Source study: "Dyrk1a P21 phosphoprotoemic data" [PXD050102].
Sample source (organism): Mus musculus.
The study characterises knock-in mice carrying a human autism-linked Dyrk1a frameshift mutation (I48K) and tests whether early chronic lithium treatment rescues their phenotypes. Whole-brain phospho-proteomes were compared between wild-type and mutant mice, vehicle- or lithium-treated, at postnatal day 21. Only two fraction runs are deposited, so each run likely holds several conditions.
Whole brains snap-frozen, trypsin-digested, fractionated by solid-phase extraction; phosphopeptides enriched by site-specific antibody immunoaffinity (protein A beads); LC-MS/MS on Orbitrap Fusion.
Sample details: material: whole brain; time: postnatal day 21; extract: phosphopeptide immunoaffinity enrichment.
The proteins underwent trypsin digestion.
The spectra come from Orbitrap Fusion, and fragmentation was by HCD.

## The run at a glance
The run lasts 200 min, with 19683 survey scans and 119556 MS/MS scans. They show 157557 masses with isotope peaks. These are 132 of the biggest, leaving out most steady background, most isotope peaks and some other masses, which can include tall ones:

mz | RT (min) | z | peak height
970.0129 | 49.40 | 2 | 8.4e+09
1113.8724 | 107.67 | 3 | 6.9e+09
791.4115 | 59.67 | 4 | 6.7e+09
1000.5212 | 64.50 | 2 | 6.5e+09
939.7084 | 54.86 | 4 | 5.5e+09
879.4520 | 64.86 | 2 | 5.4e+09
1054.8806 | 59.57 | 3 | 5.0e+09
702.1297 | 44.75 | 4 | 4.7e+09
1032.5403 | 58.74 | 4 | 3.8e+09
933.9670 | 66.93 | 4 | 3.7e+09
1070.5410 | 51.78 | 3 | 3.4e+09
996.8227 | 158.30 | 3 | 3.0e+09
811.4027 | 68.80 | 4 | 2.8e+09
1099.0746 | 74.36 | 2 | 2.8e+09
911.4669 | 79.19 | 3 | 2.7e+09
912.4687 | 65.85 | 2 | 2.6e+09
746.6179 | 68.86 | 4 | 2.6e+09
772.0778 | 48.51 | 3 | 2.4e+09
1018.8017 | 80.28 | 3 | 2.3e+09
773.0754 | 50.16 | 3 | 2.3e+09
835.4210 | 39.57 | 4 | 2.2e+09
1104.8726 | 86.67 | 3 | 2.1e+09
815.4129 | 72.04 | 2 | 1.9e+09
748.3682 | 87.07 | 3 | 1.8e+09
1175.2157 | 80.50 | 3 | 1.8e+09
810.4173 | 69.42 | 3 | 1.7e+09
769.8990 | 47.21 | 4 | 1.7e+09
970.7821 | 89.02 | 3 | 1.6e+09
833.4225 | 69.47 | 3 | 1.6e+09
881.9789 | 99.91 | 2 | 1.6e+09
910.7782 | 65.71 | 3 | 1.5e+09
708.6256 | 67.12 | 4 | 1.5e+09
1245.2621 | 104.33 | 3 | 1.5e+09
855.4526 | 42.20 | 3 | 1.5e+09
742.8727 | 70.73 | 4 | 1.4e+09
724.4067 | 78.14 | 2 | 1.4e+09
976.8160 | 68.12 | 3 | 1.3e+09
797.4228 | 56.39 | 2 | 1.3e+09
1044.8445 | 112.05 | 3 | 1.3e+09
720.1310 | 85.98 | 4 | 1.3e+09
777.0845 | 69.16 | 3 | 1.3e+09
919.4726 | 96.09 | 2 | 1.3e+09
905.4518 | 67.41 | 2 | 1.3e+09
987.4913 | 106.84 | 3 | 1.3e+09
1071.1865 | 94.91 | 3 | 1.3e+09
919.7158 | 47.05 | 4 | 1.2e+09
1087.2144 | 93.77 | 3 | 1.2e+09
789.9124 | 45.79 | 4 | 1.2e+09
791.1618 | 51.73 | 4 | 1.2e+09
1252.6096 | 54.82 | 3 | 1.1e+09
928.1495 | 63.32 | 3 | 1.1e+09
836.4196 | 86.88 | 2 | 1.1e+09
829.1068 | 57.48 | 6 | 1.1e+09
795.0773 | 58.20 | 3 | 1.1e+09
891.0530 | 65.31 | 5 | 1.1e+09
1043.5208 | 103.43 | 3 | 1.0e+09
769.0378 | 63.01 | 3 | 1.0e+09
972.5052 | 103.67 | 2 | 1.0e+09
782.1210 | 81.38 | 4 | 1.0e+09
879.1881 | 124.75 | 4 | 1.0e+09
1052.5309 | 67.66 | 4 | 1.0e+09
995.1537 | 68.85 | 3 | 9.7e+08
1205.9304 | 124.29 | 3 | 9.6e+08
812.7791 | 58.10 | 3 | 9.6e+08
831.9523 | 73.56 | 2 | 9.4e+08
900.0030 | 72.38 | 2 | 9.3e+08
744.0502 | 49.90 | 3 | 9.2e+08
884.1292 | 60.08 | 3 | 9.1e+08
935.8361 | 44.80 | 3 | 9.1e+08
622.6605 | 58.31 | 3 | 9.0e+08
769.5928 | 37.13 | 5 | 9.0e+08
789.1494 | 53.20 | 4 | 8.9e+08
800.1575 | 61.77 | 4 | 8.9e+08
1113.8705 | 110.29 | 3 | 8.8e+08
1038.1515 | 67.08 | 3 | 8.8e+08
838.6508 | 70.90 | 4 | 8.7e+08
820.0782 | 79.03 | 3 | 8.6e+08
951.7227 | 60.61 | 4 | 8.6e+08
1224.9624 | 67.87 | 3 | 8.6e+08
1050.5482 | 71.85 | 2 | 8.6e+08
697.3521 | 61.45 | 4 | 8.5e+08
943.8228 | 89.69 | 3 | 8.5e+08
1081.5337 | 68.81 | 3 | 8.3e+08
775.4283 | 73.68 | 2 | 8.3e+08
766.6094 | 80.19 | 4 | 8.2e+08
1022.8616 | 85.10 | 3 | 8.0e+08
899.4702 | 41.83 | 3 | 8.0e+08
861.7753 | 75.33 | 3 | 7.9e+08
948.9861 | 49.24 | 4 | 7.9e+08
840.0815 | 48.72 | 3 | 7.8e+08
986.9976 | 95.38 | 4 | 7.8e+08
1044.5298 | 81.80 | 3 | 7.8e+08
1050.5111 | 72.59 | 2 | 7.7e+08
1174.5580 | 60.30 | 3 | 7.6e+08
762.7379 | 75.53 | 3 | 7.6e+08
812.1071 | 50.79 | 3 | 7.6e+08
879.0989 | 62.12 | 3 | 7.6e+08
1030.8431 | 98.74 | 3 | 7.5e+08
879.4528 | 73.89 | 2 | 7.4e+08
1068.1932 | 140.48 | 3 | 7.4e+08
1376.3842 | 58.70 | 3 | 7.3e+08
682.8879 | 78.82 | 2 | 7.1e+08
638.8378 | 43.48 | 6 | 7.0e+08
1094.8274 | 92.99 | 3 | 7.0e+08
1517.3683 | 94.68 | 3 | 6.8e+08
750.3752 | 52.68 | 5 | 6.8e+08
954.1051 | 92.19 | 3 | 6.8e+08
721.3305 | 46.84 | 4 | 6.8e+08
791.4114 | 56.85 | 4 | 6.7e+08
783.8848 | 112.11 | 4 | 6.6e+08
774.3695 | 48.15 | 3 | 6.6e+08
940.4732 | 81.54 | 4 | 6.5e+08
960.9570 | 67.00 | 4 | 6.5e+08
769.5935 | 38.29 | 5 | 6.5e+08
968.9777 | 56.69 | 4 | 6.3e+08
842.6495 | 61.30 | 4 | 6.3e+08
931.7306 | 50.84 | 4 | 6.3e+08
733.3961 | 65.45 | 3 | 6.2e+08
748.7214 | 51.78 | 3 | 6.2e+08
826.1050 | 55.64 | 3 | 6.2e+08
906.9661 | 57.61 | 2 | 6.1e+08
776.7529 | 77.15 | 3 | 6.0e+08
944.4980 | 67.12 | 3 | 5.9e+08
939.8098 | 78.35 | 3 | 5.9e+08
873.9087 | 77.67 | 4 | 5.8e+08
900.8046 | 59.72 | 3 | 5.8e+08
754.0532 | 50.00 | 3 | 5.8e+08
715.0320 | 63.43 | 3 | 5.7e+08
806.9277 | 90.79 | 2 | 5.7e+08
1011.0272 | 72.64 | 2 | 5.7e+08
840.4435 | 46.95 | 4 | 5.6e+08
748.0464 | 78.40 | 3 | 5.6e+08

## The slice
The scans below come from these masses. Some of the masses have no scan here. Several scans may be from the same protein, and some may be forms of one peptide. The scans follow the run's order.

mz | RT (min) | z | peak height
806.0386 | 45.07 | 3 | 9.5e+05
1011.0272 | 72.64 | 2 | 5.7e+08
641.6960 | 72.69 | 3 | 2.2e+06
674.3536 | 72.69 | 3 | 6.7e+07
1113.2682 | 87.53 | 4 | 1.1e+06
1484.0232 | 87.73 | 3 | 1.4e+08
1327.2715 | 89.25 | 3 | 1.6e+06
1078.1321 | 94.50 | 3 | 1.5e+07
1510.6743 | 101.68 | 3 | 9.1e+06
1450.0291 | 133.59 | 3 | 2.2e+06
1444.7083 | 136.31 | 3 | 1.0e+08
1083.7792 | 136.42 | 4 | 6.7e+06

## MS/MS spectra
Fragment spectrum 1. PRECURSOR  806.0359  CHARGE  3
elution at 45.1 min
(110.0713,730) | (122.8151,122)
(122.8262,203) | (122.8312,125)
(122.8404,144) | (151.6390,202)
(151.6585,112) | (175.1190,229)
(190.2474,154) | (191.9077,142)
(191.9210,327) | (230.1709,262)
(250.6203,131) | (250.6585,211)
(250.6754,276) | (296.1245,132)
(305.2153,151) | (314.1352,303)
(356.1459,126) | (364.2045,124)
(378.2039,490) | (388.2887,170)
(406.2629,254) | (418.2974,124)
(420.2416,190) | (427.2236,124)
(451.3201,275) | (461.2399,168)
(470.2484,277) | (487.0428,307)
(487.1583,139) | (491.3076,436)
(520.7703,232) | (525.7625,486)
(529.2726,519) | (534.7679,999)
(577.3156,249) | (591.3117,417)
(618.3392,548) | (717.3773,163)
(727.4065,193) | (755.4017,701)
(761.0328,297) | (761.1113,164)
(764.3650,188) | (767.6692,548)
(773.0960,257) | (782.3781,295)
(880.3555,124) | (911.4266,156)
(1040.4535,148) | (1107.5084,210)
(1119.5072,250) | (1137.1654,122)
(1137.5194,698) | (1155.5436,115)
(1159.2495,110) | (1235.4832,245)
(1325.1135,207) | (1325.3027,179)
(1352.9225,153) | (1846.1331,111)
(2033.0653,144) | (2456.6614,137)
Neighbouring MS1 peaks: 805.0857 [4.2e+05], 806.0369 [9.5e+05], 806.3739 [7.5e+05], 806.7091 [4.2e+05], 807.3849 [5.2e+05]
Sequence: [+304.2071]-TPDHPSELPEEPSS[+79.9663]PQER 85%; alternatively [+304.2071]-TPDHPSELPEEPS[+79.9663]SPQER 10%
Protein: Microtubule-associated protein 2 (Map2, P20357)
Labelled peaks (first sequence): Imm-H at 110.0713; y(1) at 175.1190; PSE-H2O internal at 296.1245; cleaved tag at 305.2153; PSE internal at 314.1352; PEE internal at 356.1459; b(4)++ at 378.2039; b(1) at 406.2629; b(6)-H2O++ at 461.2399; b(6)++ at 470.2484; b(7)-H2O++ at 525.7625; y(4) at 529.2726; b(7)++ at 534.7679; b(8)++ at 591.3117; b(3) at 618.3392; a(4) at 727.4065; b(4) at 755.4017; y(7)-H3PO4 at 782.3781; y(7) at 880.3555; y(8)-H3PO4 at 911.4266; y(10)-H3PO4 at 1137.5194; y(10) at 1235.4832

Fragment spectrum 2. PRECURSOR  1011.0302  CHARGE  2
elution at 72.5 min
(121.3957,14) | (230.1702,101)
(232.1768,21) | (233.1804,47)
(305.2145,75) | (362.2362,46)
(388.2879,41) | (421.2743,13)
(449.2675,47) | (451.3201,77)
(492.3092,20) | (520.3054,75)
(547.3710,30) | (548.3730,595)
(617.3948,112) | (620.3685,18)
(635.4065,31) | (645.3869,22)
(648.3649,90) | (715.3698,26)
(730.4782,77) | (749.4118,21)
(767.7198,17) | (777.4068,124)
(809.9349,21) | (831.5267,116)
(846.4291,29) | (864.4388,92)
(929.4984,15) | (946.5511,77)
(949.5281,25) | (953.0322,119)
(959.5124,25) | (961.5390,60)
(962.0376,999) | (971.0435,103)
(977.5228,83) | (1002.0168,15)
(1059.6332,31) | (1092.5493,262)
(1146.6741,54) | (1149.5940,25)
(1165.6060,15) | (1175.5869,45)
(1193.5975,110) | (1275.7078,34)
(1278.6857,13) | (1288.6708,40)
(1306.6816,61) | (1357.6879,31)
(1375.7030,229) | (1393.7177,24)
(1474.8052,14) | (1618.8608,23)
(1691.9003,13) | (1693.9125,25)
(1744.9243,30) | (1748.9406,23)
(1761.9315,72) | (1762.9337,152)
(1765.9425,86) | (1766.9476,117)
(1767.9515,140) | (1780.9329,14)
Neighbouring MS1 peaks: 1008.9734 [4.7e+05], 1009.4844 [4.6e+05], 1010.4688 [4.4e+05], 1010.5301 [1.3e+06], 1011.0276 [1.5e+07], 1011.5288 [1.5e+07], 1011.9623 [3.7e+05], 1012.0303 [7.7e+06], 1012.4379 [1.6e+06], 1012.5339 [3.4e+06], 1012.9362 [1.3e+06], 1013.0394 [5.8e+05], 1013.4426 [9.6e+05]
Sequence: [+304.2071]-GSAQESLDTIS[+79.9663]PK[+304.2071] 99%
Protein: Microtubule-associated protein 2 (Map2, P20357)
Labelled peaks: cleaved tag at 305.2145; b(1) at 362.2362; a(2) at 421.2743; b(2) at 449.2675; y(1) at 451.3201; a(3) at 492.3092; b(3) at 520.3054; y(2) at 548.3730; y(3)-H3PO4 at 617.3948; a(4) at 620.3685; b(4) at 648.3649; y(3) at 715.3698; y(4)-H3PO4 at 730.4782; a(5) at 749.4118; b(5) at 777.4068; y(5)-H3PO4 at 831.5267; b(6)-H2O at 846.4291; b(6) at 864.4388; y(5) at 929.4984; y(6)-H3PO4 at 946.5511; a(7) at 949.5281; b(7)-H2O at 959.5124; prec-H3PO4++ at 962.0376; b(7) at 977.5228; prec-H2O++ at 1002.0168; y(7)-H3PO4 at 1059.6332; b(8) at 1092.5493; y(8)-H3PO4 at 1146.6741; a(9) at 1165.6060; b(9)-H2O at 1175.5869; b(9) at 1193.5975; y(9)-H3PO4 at 1275.7078; a(10) at 1278.6857; b(10)-H2O at 1288.6708; b(10) at 1306.6816; b(11)-H3PO4 at 1375.7030; y(11)-H3PO4 at 1474.8052

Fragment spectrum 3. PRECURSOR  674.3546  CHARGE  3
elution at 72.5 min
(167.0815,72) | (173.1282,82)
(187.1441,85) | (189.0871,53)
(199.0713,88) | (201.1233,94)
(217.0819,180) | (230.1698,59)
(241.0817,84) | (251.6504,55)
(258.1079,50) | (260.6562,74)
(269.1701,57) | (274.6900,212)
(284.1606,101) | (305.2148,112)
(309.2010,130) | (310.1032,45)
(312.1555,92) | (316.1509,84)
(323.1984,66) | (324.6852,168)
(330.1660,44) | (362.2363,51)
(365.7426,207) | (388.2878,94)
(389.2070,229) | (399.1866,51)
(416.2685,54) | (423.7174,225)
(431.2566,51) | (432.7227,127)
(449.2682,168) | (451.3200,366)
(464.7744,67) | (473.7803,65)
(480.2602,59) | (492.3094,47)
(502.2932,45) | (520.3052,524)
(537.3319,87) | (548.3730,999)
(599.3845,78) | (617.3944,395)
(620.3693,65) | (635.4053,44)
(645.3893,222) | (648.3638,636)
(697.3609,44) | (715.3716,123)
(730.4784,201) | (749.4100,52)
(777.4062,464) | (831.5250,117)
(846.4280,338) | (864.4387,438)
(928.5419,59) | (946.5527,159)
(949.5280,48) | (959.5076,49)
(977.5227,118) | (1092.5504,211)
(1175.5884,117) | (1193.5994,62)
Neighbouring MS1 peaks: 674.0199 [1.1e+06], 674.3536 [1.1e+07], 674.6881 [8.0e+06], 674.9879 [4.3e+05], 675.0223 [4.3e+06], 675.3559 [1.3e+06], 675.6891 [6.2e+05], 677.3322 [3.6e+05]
Same neutral mass as scan 2, at another charge and at about the same time. Shared peaks include scan 2's b(5), b(6), b(7), b(8), b(9), y(1), y(2) and y(3).
Sequence: [+304.2071]-GSAQESLDTIS[+79.9663]PK[+304.2071] 99%
Protein: Microtubule-associated protein 2 (Map2, P20357)
Labelled peaks: SL-CO internal at 173.1282; ES-CO internal at 189.0871; ES-H2O internal at 199.0713; SL internal at 201.1233; ES internal at 217.0819; QE internal at 258.1079; y(2)++ at 274.6900; cleaved tag at 305.2148; y(3)-H3PO4++ at 309.2010; ESL-H2O internal at 312.1555; SLD internal at 316.1509; ESL internal at 330.1660; b(1) at 362.2363; y(4)-H3PO4++ at 365.7426; y(5)-H3PO4++ at 416.2685; b(2)-H2O at 431.2566; b(2) at 449.2682; y(1) at 451.3200; y(6)-H3PO4++ at 473.7803; a(3) at 492.3094; b(3)-H2O at 502.2932; b(3) at 520.3052; y(2) at 548.3730; y(3)-H3PO4 at 617.3944; a(4) at 620.3693; b(4) at 648.3638; y(3)-H2O at 697.3609; y(3) at 715.3716; y(4)-H3PO4 at 730.4784; a(5) at 749.4100; b(5) at 777.4062; y(5)-H3PO4 at 831.5250; b(6)-H2O at 846.4280; b(6) at 864.4387; y(6)-H3PO4 at 946.5527; a(7) at 949.5280; b(7)-H2O at 959.5076; b(7) at 977.5227; b(8) at 1092.5504; b(9)-H2O at 1175.5884; b(9) at 1193.5994

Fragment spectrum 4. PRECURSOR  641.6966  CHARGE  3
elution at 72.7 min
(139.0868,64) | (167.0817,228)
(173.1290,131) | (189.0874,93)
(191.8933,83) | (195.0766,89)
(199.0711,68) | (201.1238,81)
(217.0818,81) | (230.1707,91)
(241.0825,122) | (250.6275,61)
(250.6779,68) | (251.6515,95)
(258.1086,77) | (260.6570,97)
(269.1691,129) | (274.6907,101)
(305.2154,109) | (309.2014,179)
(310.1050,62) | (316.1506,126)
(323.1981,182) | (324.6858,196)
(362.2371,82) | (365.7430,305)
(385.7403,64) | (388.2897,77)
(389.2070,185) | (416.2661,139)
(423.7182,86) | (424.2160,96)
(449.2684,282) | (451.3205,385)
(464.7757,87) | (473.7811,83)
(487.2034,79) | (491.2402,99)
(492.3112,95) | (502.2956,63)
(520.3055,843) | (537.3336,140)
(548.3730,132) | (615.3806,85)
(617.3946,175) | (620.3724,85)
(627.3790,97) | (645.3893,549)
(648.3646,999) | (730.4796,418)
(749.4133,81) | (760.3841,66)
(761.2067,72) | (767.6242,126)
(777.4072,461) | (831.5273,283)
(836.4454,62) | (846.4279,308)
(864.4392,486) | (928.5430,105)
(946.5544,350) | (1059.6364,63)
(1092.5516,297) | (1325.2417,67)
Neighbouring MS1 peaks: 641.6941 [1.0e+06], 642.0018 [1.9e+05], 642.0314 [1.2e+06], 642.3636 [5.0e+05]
Compared with scan 3, this peptide measures about 97.97 Da lighter. The peaks in common include that scan's b(3), b(4), b(5), b(6), b(8), y(1), y(2) and y(2)++. Shifted by that mass: scan 3's y(3) to 617.3946.
Sequence: [+304.2071]-GSAQESLDTIS[-18.0106]PK[+304.2071] 90%
Protein: Microtubule-associated protein 2 (Map2, P20357)
Labelled peaks: S[-18.0106]P-CO internal at 139.0868; S[-18.0106]P internal at 167.0817; SL-CO internal at 173.1290; ES-CO internal at 189.0874; ES-H2O internal at 199.0711; SL internal at 201.1238; ES internal at 217.0818; QE internal at 258.1086; y(2)++ at 274.6907; cleaved tag at 305.2154; y(3)++ at 309.2014; SLD internal at 316.1506; b(1) at 362.2371; y(4)++ at 365.7430; y(5)++ at 416.2661; b(2) at 449.2684; y(1) at 451.3205; y(6)-H2O++ at 464.7757; y(6)++ at 473.7811; a(3) at 492.3112; b(3)-H2O at 502.2956; b(3) at 520.3055; y(2) at 548.3730; y(3) at 617.3946; a(4) at 620.3724; b(4) at 648.3646; y(4) at 730.4796; a(5) at 749.4133; b(5)-NH3 at 760.3841; b(5) at 777.4072; y(5) at 831.5273; a(6) at 836.4454; b(6)-H2O at 846.4279; b(6) at 864.4392; y(6)-H2O at 928.5430; y(6) at 946.5544; y(7) at 1059.6364; b(8) at 1092.5516

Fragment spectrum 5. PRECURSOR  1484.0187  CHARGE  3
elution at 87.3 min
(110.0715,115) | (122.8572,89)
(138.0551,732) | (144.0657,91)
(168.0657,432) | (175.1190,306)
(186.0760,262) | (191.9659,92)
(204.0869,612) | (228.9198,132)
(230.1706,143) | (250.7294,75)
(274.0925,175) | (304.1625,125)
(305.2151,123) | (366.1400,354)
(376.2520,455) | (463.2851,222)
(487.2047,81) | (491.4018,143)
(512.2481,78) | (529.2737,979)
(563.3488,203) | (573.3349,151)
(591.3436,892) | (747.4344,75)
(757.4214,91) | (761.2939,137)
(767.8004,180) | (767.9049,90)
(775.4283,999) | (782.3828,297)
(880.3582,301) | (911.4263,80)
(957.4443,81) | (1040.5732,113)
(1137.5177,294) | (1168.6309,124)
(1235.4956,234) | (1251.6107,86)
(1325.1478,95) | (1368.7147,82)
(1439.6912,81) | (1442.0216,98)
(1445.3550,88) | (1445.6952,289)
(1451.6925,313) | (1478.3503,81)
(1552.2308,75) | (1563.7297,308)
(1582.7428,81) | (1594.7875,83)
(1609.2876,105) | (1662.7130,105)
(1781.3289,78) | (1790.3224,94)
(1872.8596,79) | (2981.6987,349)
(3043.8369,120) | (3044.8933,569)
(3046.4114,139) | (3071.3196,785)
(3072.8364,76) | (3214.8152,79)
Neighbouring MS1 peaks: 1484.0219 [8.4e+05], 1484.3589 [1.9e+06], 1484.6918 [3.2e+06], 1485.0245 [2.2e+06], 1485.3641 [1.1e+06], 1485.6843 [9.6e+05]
Relative to scan 1, this peptide measures about 2033.95 Da heavier. The peaks in common include scan 1's y(1), y(4), y(7) and y(10).
Sequence: [+304.2071]-ASQPSPPAQEAGYSTLAQSYTPDHPSELPEEPSS[+79.9663]PQER 80%; alternatively [+304.2071]-ASQPSPPAQEAGYSTLAQSYTPDHPSELPEEPS[+79.9663]SPQER 10%
Protein: Microtubule-associated protein 2 (Map2, P20357)
Labelled peaks (first sequence): Imm-H at 110.0715; y(1) at 175.1190; y(2) at 304.1625; cleaved tag at 305.2151; b(1) at 376.2520; b(2) at 463.2851; y(4)-NH3 at 512.2481; y(4) at 529.2737; a(3) at 563.3488; b(3)-H2O at 573.3349; b(3) at 591.3436; a(5) at 747.4344; b(5)-H2O at 757.4214; b(5) at 775.4283; y(7)-H3PO4 at 782.3828; y(7) at 880.3582; y(8)-H3PO4 at 911.4263; b(8) at 1040.5732; y(10)-H3PO4 at 1137.5177; b(9) at 1168.6309; y(10) at 1235.4956; b(11) at 1368.7147; prec-NH3+++ at 1478.3503; y(14)-H3PO4 at 1563.7297

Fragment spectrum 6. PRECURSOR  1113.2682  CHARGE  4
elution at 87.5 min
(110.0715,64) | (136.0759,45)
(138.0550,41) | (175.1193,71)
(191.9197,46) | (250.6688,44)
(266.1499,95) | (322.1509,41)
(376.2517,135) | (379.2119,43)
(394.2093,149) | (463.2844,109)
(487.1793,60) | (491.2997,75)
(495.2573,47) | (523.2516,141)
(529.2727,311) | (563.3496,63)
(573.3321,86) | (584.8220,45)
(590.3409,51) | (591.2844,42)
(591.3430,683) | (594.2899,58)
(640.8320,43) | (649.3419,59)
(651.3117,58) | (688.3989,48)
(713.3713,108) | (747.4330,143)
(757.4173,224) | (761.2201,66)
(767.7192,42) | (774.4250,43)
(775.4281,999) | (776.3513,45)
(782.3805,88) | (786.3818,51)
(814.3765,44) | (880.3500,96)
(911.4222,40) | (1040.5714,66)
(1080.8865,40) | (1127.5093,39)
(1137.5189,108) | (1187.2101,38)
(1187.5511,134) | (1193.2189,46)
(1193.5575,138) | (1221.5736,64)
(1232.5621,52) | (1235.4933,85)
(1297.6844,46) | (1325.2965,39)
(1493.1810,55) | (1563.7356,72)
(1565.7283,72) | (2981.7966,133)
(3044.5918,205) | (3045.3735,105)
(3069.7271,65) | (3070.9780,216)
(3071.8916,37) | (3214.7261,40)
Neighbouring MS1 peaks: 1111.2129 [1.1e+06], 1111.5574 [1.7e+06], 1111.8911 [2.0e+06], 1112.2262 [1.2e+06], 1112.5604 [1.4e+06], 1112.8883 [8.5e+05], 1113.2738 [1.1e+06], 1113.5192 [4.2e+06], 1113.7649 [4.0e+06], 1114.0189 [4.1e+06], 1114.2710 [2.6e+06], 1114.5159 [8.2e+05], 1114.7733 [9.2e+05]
Relative to scan 1, this peptide measures about 2033.96 Da heavier. Recurring here: scan 1's y(1), y(4), y(7) and y(10).
Sequence: [+304.2071]-ASQPSPPAQEAGYSTLAQSYTPDHPSELPEEPSS[+79.9663]PQER 75%; alternatively [+304.2071]-ASQPSPPAQEAGYSTLAQSYTPDHPSELPEEPS[+79.9663]SPQER 15%
Protein: Microtubule-associated protein 2 (Map2, P20357)
Labelled peaks (first sequence): Imm-H at 110.0715; Imm-Y at 136.0759; y(1) at 175.1193; PPA internal at 266.1499; HPS internal at 322.1509; b(1) at 376.2517; PPAQ internal at 394.2093; b(2) at 463.2844; PPAQE internal at 523.2516; y(4) at 529.2727; a(3) at 563.3496; b(3)-H2O at 573.3321; b(3) at 591.3430; PPAQEA internal at 594.2899; b(4) at 688.3989; a(5) at 747.4330; b(5)-H2O at 757.4173; b(5) at 775.4281; y(7)-H3PO4 at 782.3805; y(7) at 880.3500; y(8)-H3PO4 at 911.4222; b(8) at 1040.5714; y(10)-H3PO4 at 1137.5189; y(10) at 1235.4933; b(10) at 1297.6844; y(14)-H3PO4 at 1563.7356

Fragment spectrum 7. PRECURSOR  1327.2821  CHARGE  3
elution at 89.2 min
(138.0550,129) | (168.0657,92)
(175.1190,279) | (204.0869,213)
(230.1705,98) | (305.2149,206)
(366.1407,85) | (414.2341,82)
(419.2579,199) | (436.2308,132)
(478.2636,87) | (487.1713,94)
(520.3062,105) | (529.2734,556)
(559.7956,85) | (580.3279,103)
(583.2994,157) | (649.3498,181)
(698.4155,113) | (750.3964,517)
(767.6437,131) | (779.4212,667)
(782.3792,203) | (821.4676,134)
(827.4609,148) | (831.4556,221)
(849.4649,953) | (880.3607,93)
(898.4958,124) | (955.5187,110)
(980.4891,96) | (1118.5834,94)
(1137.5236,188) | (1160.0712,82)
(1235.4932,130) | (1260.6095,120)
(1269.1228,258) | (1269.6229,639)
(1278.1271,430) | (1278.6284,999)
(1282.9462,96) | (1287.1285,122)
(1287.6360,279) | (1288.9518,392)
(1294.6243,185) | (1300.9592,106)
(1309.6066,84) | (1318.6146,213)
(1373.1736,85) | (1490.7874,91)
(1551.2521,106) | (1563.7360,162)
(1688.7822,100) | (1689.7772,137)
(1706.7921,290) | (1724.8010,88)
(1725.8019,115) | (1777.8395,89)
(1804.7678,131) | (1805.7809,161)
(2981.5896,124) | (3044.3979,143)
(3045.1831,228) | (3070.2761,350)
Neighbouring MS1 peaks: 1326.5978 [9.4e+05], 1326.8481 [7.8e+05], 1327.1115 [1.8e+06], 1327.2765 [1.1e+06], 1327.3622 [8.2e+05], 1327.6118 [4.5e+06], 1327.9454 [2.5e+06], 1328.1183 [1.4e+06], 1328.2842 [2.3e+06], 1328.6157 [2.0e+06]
Relative to scan 1, the neutral mass is about 1563.74 Da heavier. Recurring here: scan 1's y(1), y(4), y(7) and y(10). Moved by the same mass, divided by the ion's charge: that scan's b(4)++ to 1160.0712 (b(19)++ here), b(8)++ to 1373.1736 (b(23)++ here).
Sequence: [+304.2071]-PPAQEAGYSTLAQSYTPDHPSELPEEPSS[+79.9663]PQER 80%; alternatively [+304.2071]-PPAQEAGYSTLAQSYTPDHPSELPEEPS[+79.9663]SPQER 10%
Protein: Microtubule-associated protein 2 (Map2, P20357)
Labelled peaks (first sequence): y(1) at 175.1190; cleaved tag at 305.2149; TLAQ internal at 414.2341; y(4) at 529.2734; b(4) at 698.4155; y(7)-H3PO4 at 782.3792; b(5) at 827.4609; y(7) at 880.3607; b(6) at 898.4958; b(7) at 955.5187; b(8) at 1118.5834; y(10)-H3PO4 at 1137.5236; b(19)++ at 1160.0712; y(10) at 1235.4932; prec-H3PO4+++ at 1294.6243; b(23)++ at 1373.1736; b(12) at 1490.7874; y(14)-H3PO4 at 1563.7360

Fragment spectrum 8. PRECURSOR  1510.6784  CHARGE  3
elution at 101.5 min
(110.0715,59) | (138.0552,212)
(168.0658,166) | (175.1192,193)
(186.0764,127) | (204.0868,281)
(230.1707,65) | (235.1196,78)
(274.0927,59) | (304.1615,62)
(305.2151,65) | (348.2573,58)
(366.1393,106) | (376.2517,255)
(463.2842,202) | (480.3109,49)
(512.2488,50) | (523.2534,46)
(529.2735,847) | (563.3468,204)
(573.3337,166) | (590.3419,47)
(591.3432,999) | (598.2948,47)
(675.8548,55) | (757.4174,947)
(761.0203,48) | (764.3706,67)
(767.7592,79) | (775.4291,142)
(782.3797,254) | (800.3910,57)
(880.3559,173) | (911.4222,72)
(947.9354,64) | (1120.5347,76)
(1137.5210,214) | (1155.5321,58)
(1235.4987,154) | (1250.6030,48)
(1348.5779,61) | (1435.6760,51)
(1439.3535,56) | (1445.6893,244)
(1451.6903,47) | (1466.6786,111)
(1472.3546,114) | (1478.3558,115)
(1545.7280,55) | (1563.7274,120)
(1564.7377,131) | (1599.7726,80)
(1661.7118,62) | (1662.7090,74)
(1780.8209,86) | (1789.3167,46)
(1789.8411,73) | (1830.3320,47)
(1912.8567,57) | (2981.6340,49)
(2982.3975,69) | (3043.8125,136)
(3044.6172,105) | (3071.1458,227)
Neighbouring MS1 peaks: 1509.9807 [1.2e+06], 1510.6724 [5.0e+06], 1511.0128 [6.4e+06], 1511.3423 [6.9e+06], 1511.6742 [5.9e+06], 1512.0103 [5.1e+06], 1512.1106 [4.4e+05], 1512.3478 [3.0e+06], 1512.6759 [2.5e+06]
Against scan 1, the neutral mass is about 2113.93 Da heavier. Recurring here: scan 1's y(1), y(4), y(7) and y(10).
Sequence: [+304.2071]-ASQPS[+79.9663]PPAQEAGYSTLAQSYTPDHPSELPEEPSS[+79.9663]PQER 85%
Protein: Microtubule-associated protein 2 (Map2, P20357)
Labelled peaks: Imm-H at 110.0715; y(1) at 175.1192; HP internal at 235.1196; y(2) at 304.1615; cleaved tag at 305.2151; a(1) at 348.2573; b(1) at 376.2517; b(2) at 463.2842; y(4)-NH3 at 512.2488; PPAQE internal at 523.2534; y(4) at 529.2735; a(3) at 563.3468; b(3)-H2O at 573.3337; b(3) at 591.3432; y(5)-H3PO4 at 598.2948; b(5)-H3PO4 at 757.4174; y(7)-H3PO4 at 782.3797; y(7) at 880.3559; y(8)-H3PO4 at 911.4222; b(8) at 1120.5347; y(10)-H3PO4 at 1137.5210; y(10) at 1235.4987; y(11)-H3PO4 at 1250.6030; y(11) at 1348.5779; y(13)-H3PO4 at 1466.6786; y(14)-H3PO4 at 1563.7274; y(14)-H3PO4 M+1 at 1564.7377; y(14) at 1661.7118; y(14) M+1 at 1662.7090; y(33)-H3PO4++ at 1789.3167; y(17)-H3PO4 at 1912.8567

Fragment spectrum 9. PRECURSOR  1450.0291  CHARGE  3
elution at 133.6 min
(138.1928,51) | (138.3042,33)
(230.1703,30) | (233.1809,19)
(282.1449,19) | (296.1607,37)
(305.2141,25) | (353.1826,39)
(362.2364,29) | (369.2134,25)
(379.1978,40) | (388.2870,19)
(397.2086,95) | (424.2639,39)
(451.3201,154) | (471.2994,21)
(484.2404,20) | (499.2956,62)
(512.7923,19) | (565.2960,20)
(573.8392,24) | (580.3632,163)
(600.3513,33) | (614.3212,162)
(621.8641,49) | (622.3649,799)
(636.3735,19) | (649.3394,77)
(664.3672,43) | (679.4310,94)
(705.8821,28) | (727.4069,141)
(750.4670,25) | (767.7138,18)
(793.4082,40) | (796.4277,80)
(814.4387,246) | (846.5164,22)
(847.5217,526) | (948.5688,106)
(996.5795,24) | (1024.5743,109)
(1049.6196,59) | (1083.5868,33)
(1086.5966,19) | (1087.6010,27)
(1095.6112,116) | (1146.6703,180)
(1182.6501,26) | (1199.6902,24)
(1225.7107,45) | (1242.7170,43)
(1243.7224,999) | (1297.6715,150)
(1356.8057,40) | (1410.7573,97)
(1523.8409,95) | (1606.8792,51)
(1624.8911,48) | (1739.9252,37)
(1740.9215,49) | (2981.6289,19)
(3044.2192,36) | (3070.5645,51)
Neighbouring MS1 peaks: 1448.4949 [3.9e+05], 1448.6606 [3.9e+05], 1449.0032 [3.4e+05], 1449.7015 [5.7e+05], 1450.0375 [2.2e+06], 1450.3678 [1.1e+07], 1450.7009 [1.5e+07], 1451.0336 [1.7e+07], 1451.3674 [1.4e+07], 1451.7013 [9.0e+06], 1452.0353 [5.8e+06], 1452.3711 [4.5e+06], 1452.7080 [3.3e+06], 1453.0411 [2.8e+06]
Sequence: [+304.2071]-GHDLSPLASDILTNTS[+79.9663]GSM[+15.9949]DEGDDYLPPTTPAVEK[+304.2071] 35%; alternatively [+304.2071]-GHDLSPLASDILTNTSGS[+79.9663]M[+15.9949]DEGDDYLPPTTPAVEK[+304.2071] 35%; alternatively [+304.2071]-GHDLSPLASDILTNT[+79.9663]SGSM[+15.9949]DEGDDYLPPTTPAVEK[+304.2071] 25%
Protein: Microtubule-associated protein 2 (Map2, P20357)
Labelled peaks (first sequence): PPT internal at 296.1607; cleaved tag at 305.2141; b(1) at 362.2364; SPLA internal at 369.2134; PPTT internal at 397.2086; y(5)++ at 424.2639; y(1) at 451.3201; a(2) at 471.2994; PLASD internal at 484.2404; b(2) at 499.2956; b(7)++ at 512.7923; PPTTPA internal at 565.2960; y(8)++ at 573.8392; y(2) at 580.3632; b(3) at 614.3212; y(9)++ at 622.3649; b(10)++ at 649.3394; y(3) at 679.4310; b(11)++ at 705.8821; b(4) at 727.4069; y(4) at 750.4670; b(5)-H2O at 796.4277; b(5) at 814.4387; y(5) at 847.5217; y(6) at 948.5688; a(7) at 996.5795; b(7) at 1024.5743; y(7) at 1049.6196; b(8) at 1095.6112; y(8) at 1146.6703; b(9) at 1182.6501; y(9)-H2O at 1225.7107; y(9) at 1243.7224; b(10) at 1297.6715; y(10) at 1356.8057; b(11) at 1410.7573; b(12) at 1523.8409; b(13)-H2O at 1606.8792; b(13) at 1624.8911

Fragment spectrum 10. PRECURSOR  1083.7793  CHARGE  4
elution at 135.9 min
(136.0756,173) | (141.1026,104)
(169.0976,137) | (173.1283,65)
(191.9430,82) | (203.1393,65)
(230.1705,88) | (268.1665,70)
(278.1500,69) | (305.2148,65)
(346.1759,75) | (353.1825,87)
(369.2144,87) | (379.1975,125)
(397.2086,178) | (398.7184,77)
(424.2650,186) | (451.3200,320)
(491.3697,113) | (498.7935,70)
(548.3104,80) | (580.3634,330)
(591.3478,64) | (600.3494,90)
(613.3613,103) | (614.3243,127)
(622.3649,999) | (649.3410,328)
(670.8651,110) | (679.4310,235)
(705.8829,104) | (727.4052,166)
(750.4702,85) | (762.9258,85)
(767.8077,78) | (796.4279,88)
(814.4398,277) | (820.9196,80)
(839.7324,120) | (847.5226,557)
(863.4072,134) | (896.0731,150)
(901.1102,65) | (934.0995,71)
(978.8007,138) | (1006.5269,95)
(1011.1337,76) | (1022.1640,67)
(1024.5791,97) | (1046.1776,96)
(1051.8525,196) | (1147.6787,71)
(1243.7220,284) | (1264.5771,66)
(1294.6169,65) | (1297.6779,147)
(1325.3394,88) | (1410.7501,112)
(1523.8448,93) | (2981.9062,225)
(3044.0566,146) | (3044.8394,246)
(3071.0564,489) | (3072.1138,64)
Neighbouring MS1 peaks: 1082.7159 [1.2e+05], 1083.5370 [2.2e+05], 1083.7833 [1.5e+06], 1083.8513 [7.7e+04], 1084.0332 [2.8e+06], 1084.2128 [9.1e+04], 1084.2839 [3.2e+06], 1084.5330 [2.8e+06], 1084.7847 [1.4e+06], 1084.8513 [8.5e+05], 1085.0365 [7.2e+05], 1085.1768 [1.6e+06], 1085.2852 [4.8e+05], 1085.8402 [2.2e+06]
Sequence: [+304.2071]-GHDLSPLASDILTNTS[+79.9663]GSMDEGDDYLPPTTPAVEK[+304.2071] 30%; alternatively [+304.2071]-GHDLSPLASDILTNTSGS[+79.9663]MDEGDDYLPPTTPAVEK[+304.2071] 25%; alternatively [+304.2071]-GHDLSPLASDILTNT[+79.9663]SGSMDEGDDYLPPTTPAVEK[+304.2071] 15%; alternatively [+304.2071]-GHDLSPLASDILT[+79.9663]NTSGSMDEGDDYLPPTTPAVEK[+304.2071] 15%
Protein: Microtubule-associated protein 2 (Map2, P20357), if the peptide is right
Labelled peaks (first sequence): Imm-Y at 136.0756; PA-CO internal at 141.1026; PA internal at 169.0976; PAV internal at 268.1665; cleaved tag at 305.2148; SPLA internal at 369.2144; PPTT internal at 397.2086; b(5)-H2O++ at 398.7184; y(5)++ at 424.2650; y(1) at 451.3200; b(8)++ at 548.3104; y(2) at 580.3634; y(9)-H2O++ at 613.3613; b(3) at 614.3243; y(9)++ at 622.3649; b(10)++ at 649.3410; y(3) at 679.4310; b(11)++ at 705.8829; b(4) at 727.4052; y(4) at 750.4702; b(5)-H2O at 796.4279; b(5) at 814.4398; y(5) at 847.5226; b(7) at 1024.5791; y(9) at 1243.7220; b(10) at 1297.6779; b(11) at 1410.7501; b(12) at 1523.8448

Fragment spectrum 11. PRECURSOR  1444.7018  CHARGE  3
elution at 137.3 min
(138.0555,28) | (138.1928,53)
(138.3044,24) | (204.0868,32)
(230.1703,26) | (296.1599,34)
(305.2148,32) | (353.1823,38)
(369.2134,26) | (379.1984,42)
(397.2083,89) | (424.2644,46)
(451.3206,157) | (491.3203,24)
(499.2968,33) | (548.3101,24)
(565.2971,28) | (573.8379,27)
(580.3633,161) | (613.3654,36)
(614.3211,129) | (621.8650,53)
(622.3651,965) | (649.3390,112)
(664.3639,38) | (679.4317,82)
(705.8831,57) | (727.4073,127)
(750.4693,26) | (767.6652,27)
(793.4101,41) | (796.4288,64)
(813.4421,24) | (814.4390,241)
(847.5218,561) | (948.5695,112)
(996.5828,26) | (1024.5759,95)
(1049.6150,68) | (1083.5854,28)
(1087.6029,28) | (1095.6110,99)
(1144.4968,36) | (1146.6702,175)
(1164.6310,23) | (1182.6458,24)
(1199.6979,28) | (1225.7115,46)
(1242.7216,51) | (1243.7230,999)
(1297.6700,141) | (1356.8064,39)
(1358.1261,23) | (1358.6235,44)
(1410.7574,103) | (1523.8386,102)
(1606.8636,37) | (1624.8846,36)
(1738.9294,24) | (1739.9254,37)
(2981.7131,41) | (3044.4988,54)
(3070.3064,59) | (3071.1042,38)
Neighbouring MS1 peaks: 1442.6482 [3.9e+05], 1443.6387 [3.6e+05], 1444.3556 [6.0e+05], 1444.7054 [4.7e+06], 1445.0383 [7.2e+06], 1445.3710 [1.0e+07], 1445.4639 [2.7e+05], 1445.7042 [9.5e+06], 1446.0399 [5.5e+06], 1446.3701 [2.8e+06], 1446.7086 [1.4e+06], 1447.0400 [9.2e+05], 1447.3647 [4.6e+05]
Sequence: [+304.2071]-GHDLSPLASDILTNTS[+79.9663]GSMDEGDDYLPPTTPAVEK[+304.2071] 40%; alternatively [+304.2071]-GHDLSPLASDILTNTSGS[+79.9663]MDEGDDYLPPTTPAVEK[+304.2071] 35%; alternatively [+304.2071]-GHDLSPLASDILTNT[+79.9663]SGSMDEGDDYLPPTTPAVEK[+304.2071] 25%
Protein: Microtubule-associated protein 2 (Map2, P20357)
Labelled peaks (first sequence): PPT internal at 296.1599; cleaved tag at 305.2148; SPLA internal at 369.2134; PPTT internal at 397.2083; y(5)++ at 424.2644; y(1) at 451.3206; b(2) at 499.2968; b(8)++ at 548.3101; PPTTPA internal at 565.2971; y(8)++ at 573.8379; y(2) at 580.3633; y(9)-H2O++ at 613.3654; b(3) at 614.3211; y(9)++ at 622.3651; b(10)++ at 649.3390; y(3) at 679.4317; b(11)++ at 705.8831; b(4) at 727.4073; y(4) at 750.4693; b(5)-H2O at 796.4288; b(5) at 814.4390; y(5) at 847.5218; y(6) at 948.5695; a(7) at 996.5828; b(7) at 1024.5759; y(7) at 1049.6150; b(8) at 1095.6110; y(8) at 1146.6702; b(9)-H2O at 1164.6310; b(9) at 1182.6458; y(9)-H2O at 1225.7115; y(9) at 1243.7230; b(10) at 1297.6700; y(10) at 1356.8064; b(24)-H3PO4++ at 1358.1261; b(24)-H3PO4++ M+1 at 1358.6235; b(11) at 1410.7574; b(12) at 1523.8386; b(13)-H2O at 1606.8636; b(13) at 1624.8846; b(14) at 1738.9294; b(14) M+1 at 1739.9254

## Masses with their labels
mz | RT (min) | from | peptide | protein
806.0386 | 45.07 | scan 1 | [+304.2071]-TPDHPSELPEEPSS[+79.9663]PQER (site uncertain) | Map2
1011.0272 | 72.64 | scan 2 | [+304.2071]-GSAQESLDTIS[+79.9663]PK[+304.2071] | Map2
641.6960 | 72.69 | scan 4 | [+304.2071]-GSAQESLDTIS[-18.0106]PK[+304.2071] | Map2
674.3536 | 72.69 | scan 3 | [+304.2071]-GSAQESLDTIS[+79.9663]PK[+304.2071] | Map2
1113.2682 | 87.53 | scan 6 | [+304.2071]-ASQPSPPAQEAGYSTLAQSYTPDHPSELPEEPSS[+79.9663]PQER (site uncertain) | Map2
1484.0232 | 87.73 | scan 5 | [+304.2071]-ASQPSPPAQEAGYSTLAQSYTPDHPSELPEEPSS[+79.9663]PQER (site uncertain) | Map2
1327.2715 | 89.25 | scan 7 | [+304.2071]-PPAQEAGYSTLAQSYTPDHPSELPEEPSS[+79.9663]PQER (site uncertain) | Map2
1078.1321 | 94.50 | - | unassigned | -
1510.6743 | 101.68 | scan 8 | [+304.2071]-ASQPS[+79.9663]PPAQEAGYSTLAQSYTPDHPSELPEEPSS[+79.9663]PQER | Map2
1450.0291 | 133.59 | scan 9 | [+304.2071]-GHDLSPLASDILTNTS[+79.9663]GSM[+15.9949]DEGDDYLPPTTPAVEK[+304.2071] (site uncertain) | Map2
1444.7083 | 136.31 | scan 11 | [+304.2071]-GHDLSPLASDILTNTS[+79.9663]GSMDEGDDYLPPTTPAVEK[+304.2071] (site uncertain) | Map2
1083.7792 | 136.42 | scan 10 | [+304.2071]-GHDLSPLASDILTNTS[+79.9663]GSMDEGDDYLPPTTPAVEK[+304.2071] (only a guess) | Map2, if the peptide is right

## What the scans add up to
- Scans 1, 2, 3, 4, 5, 6, 7, 8, 9 and 11: 5 peptides of Microtubule-associated protein 2 (Map2, P20357). These scans cover residues 598-610, 622-659 and 722-756 of its 1828 residues. Scan 10 may belong here too.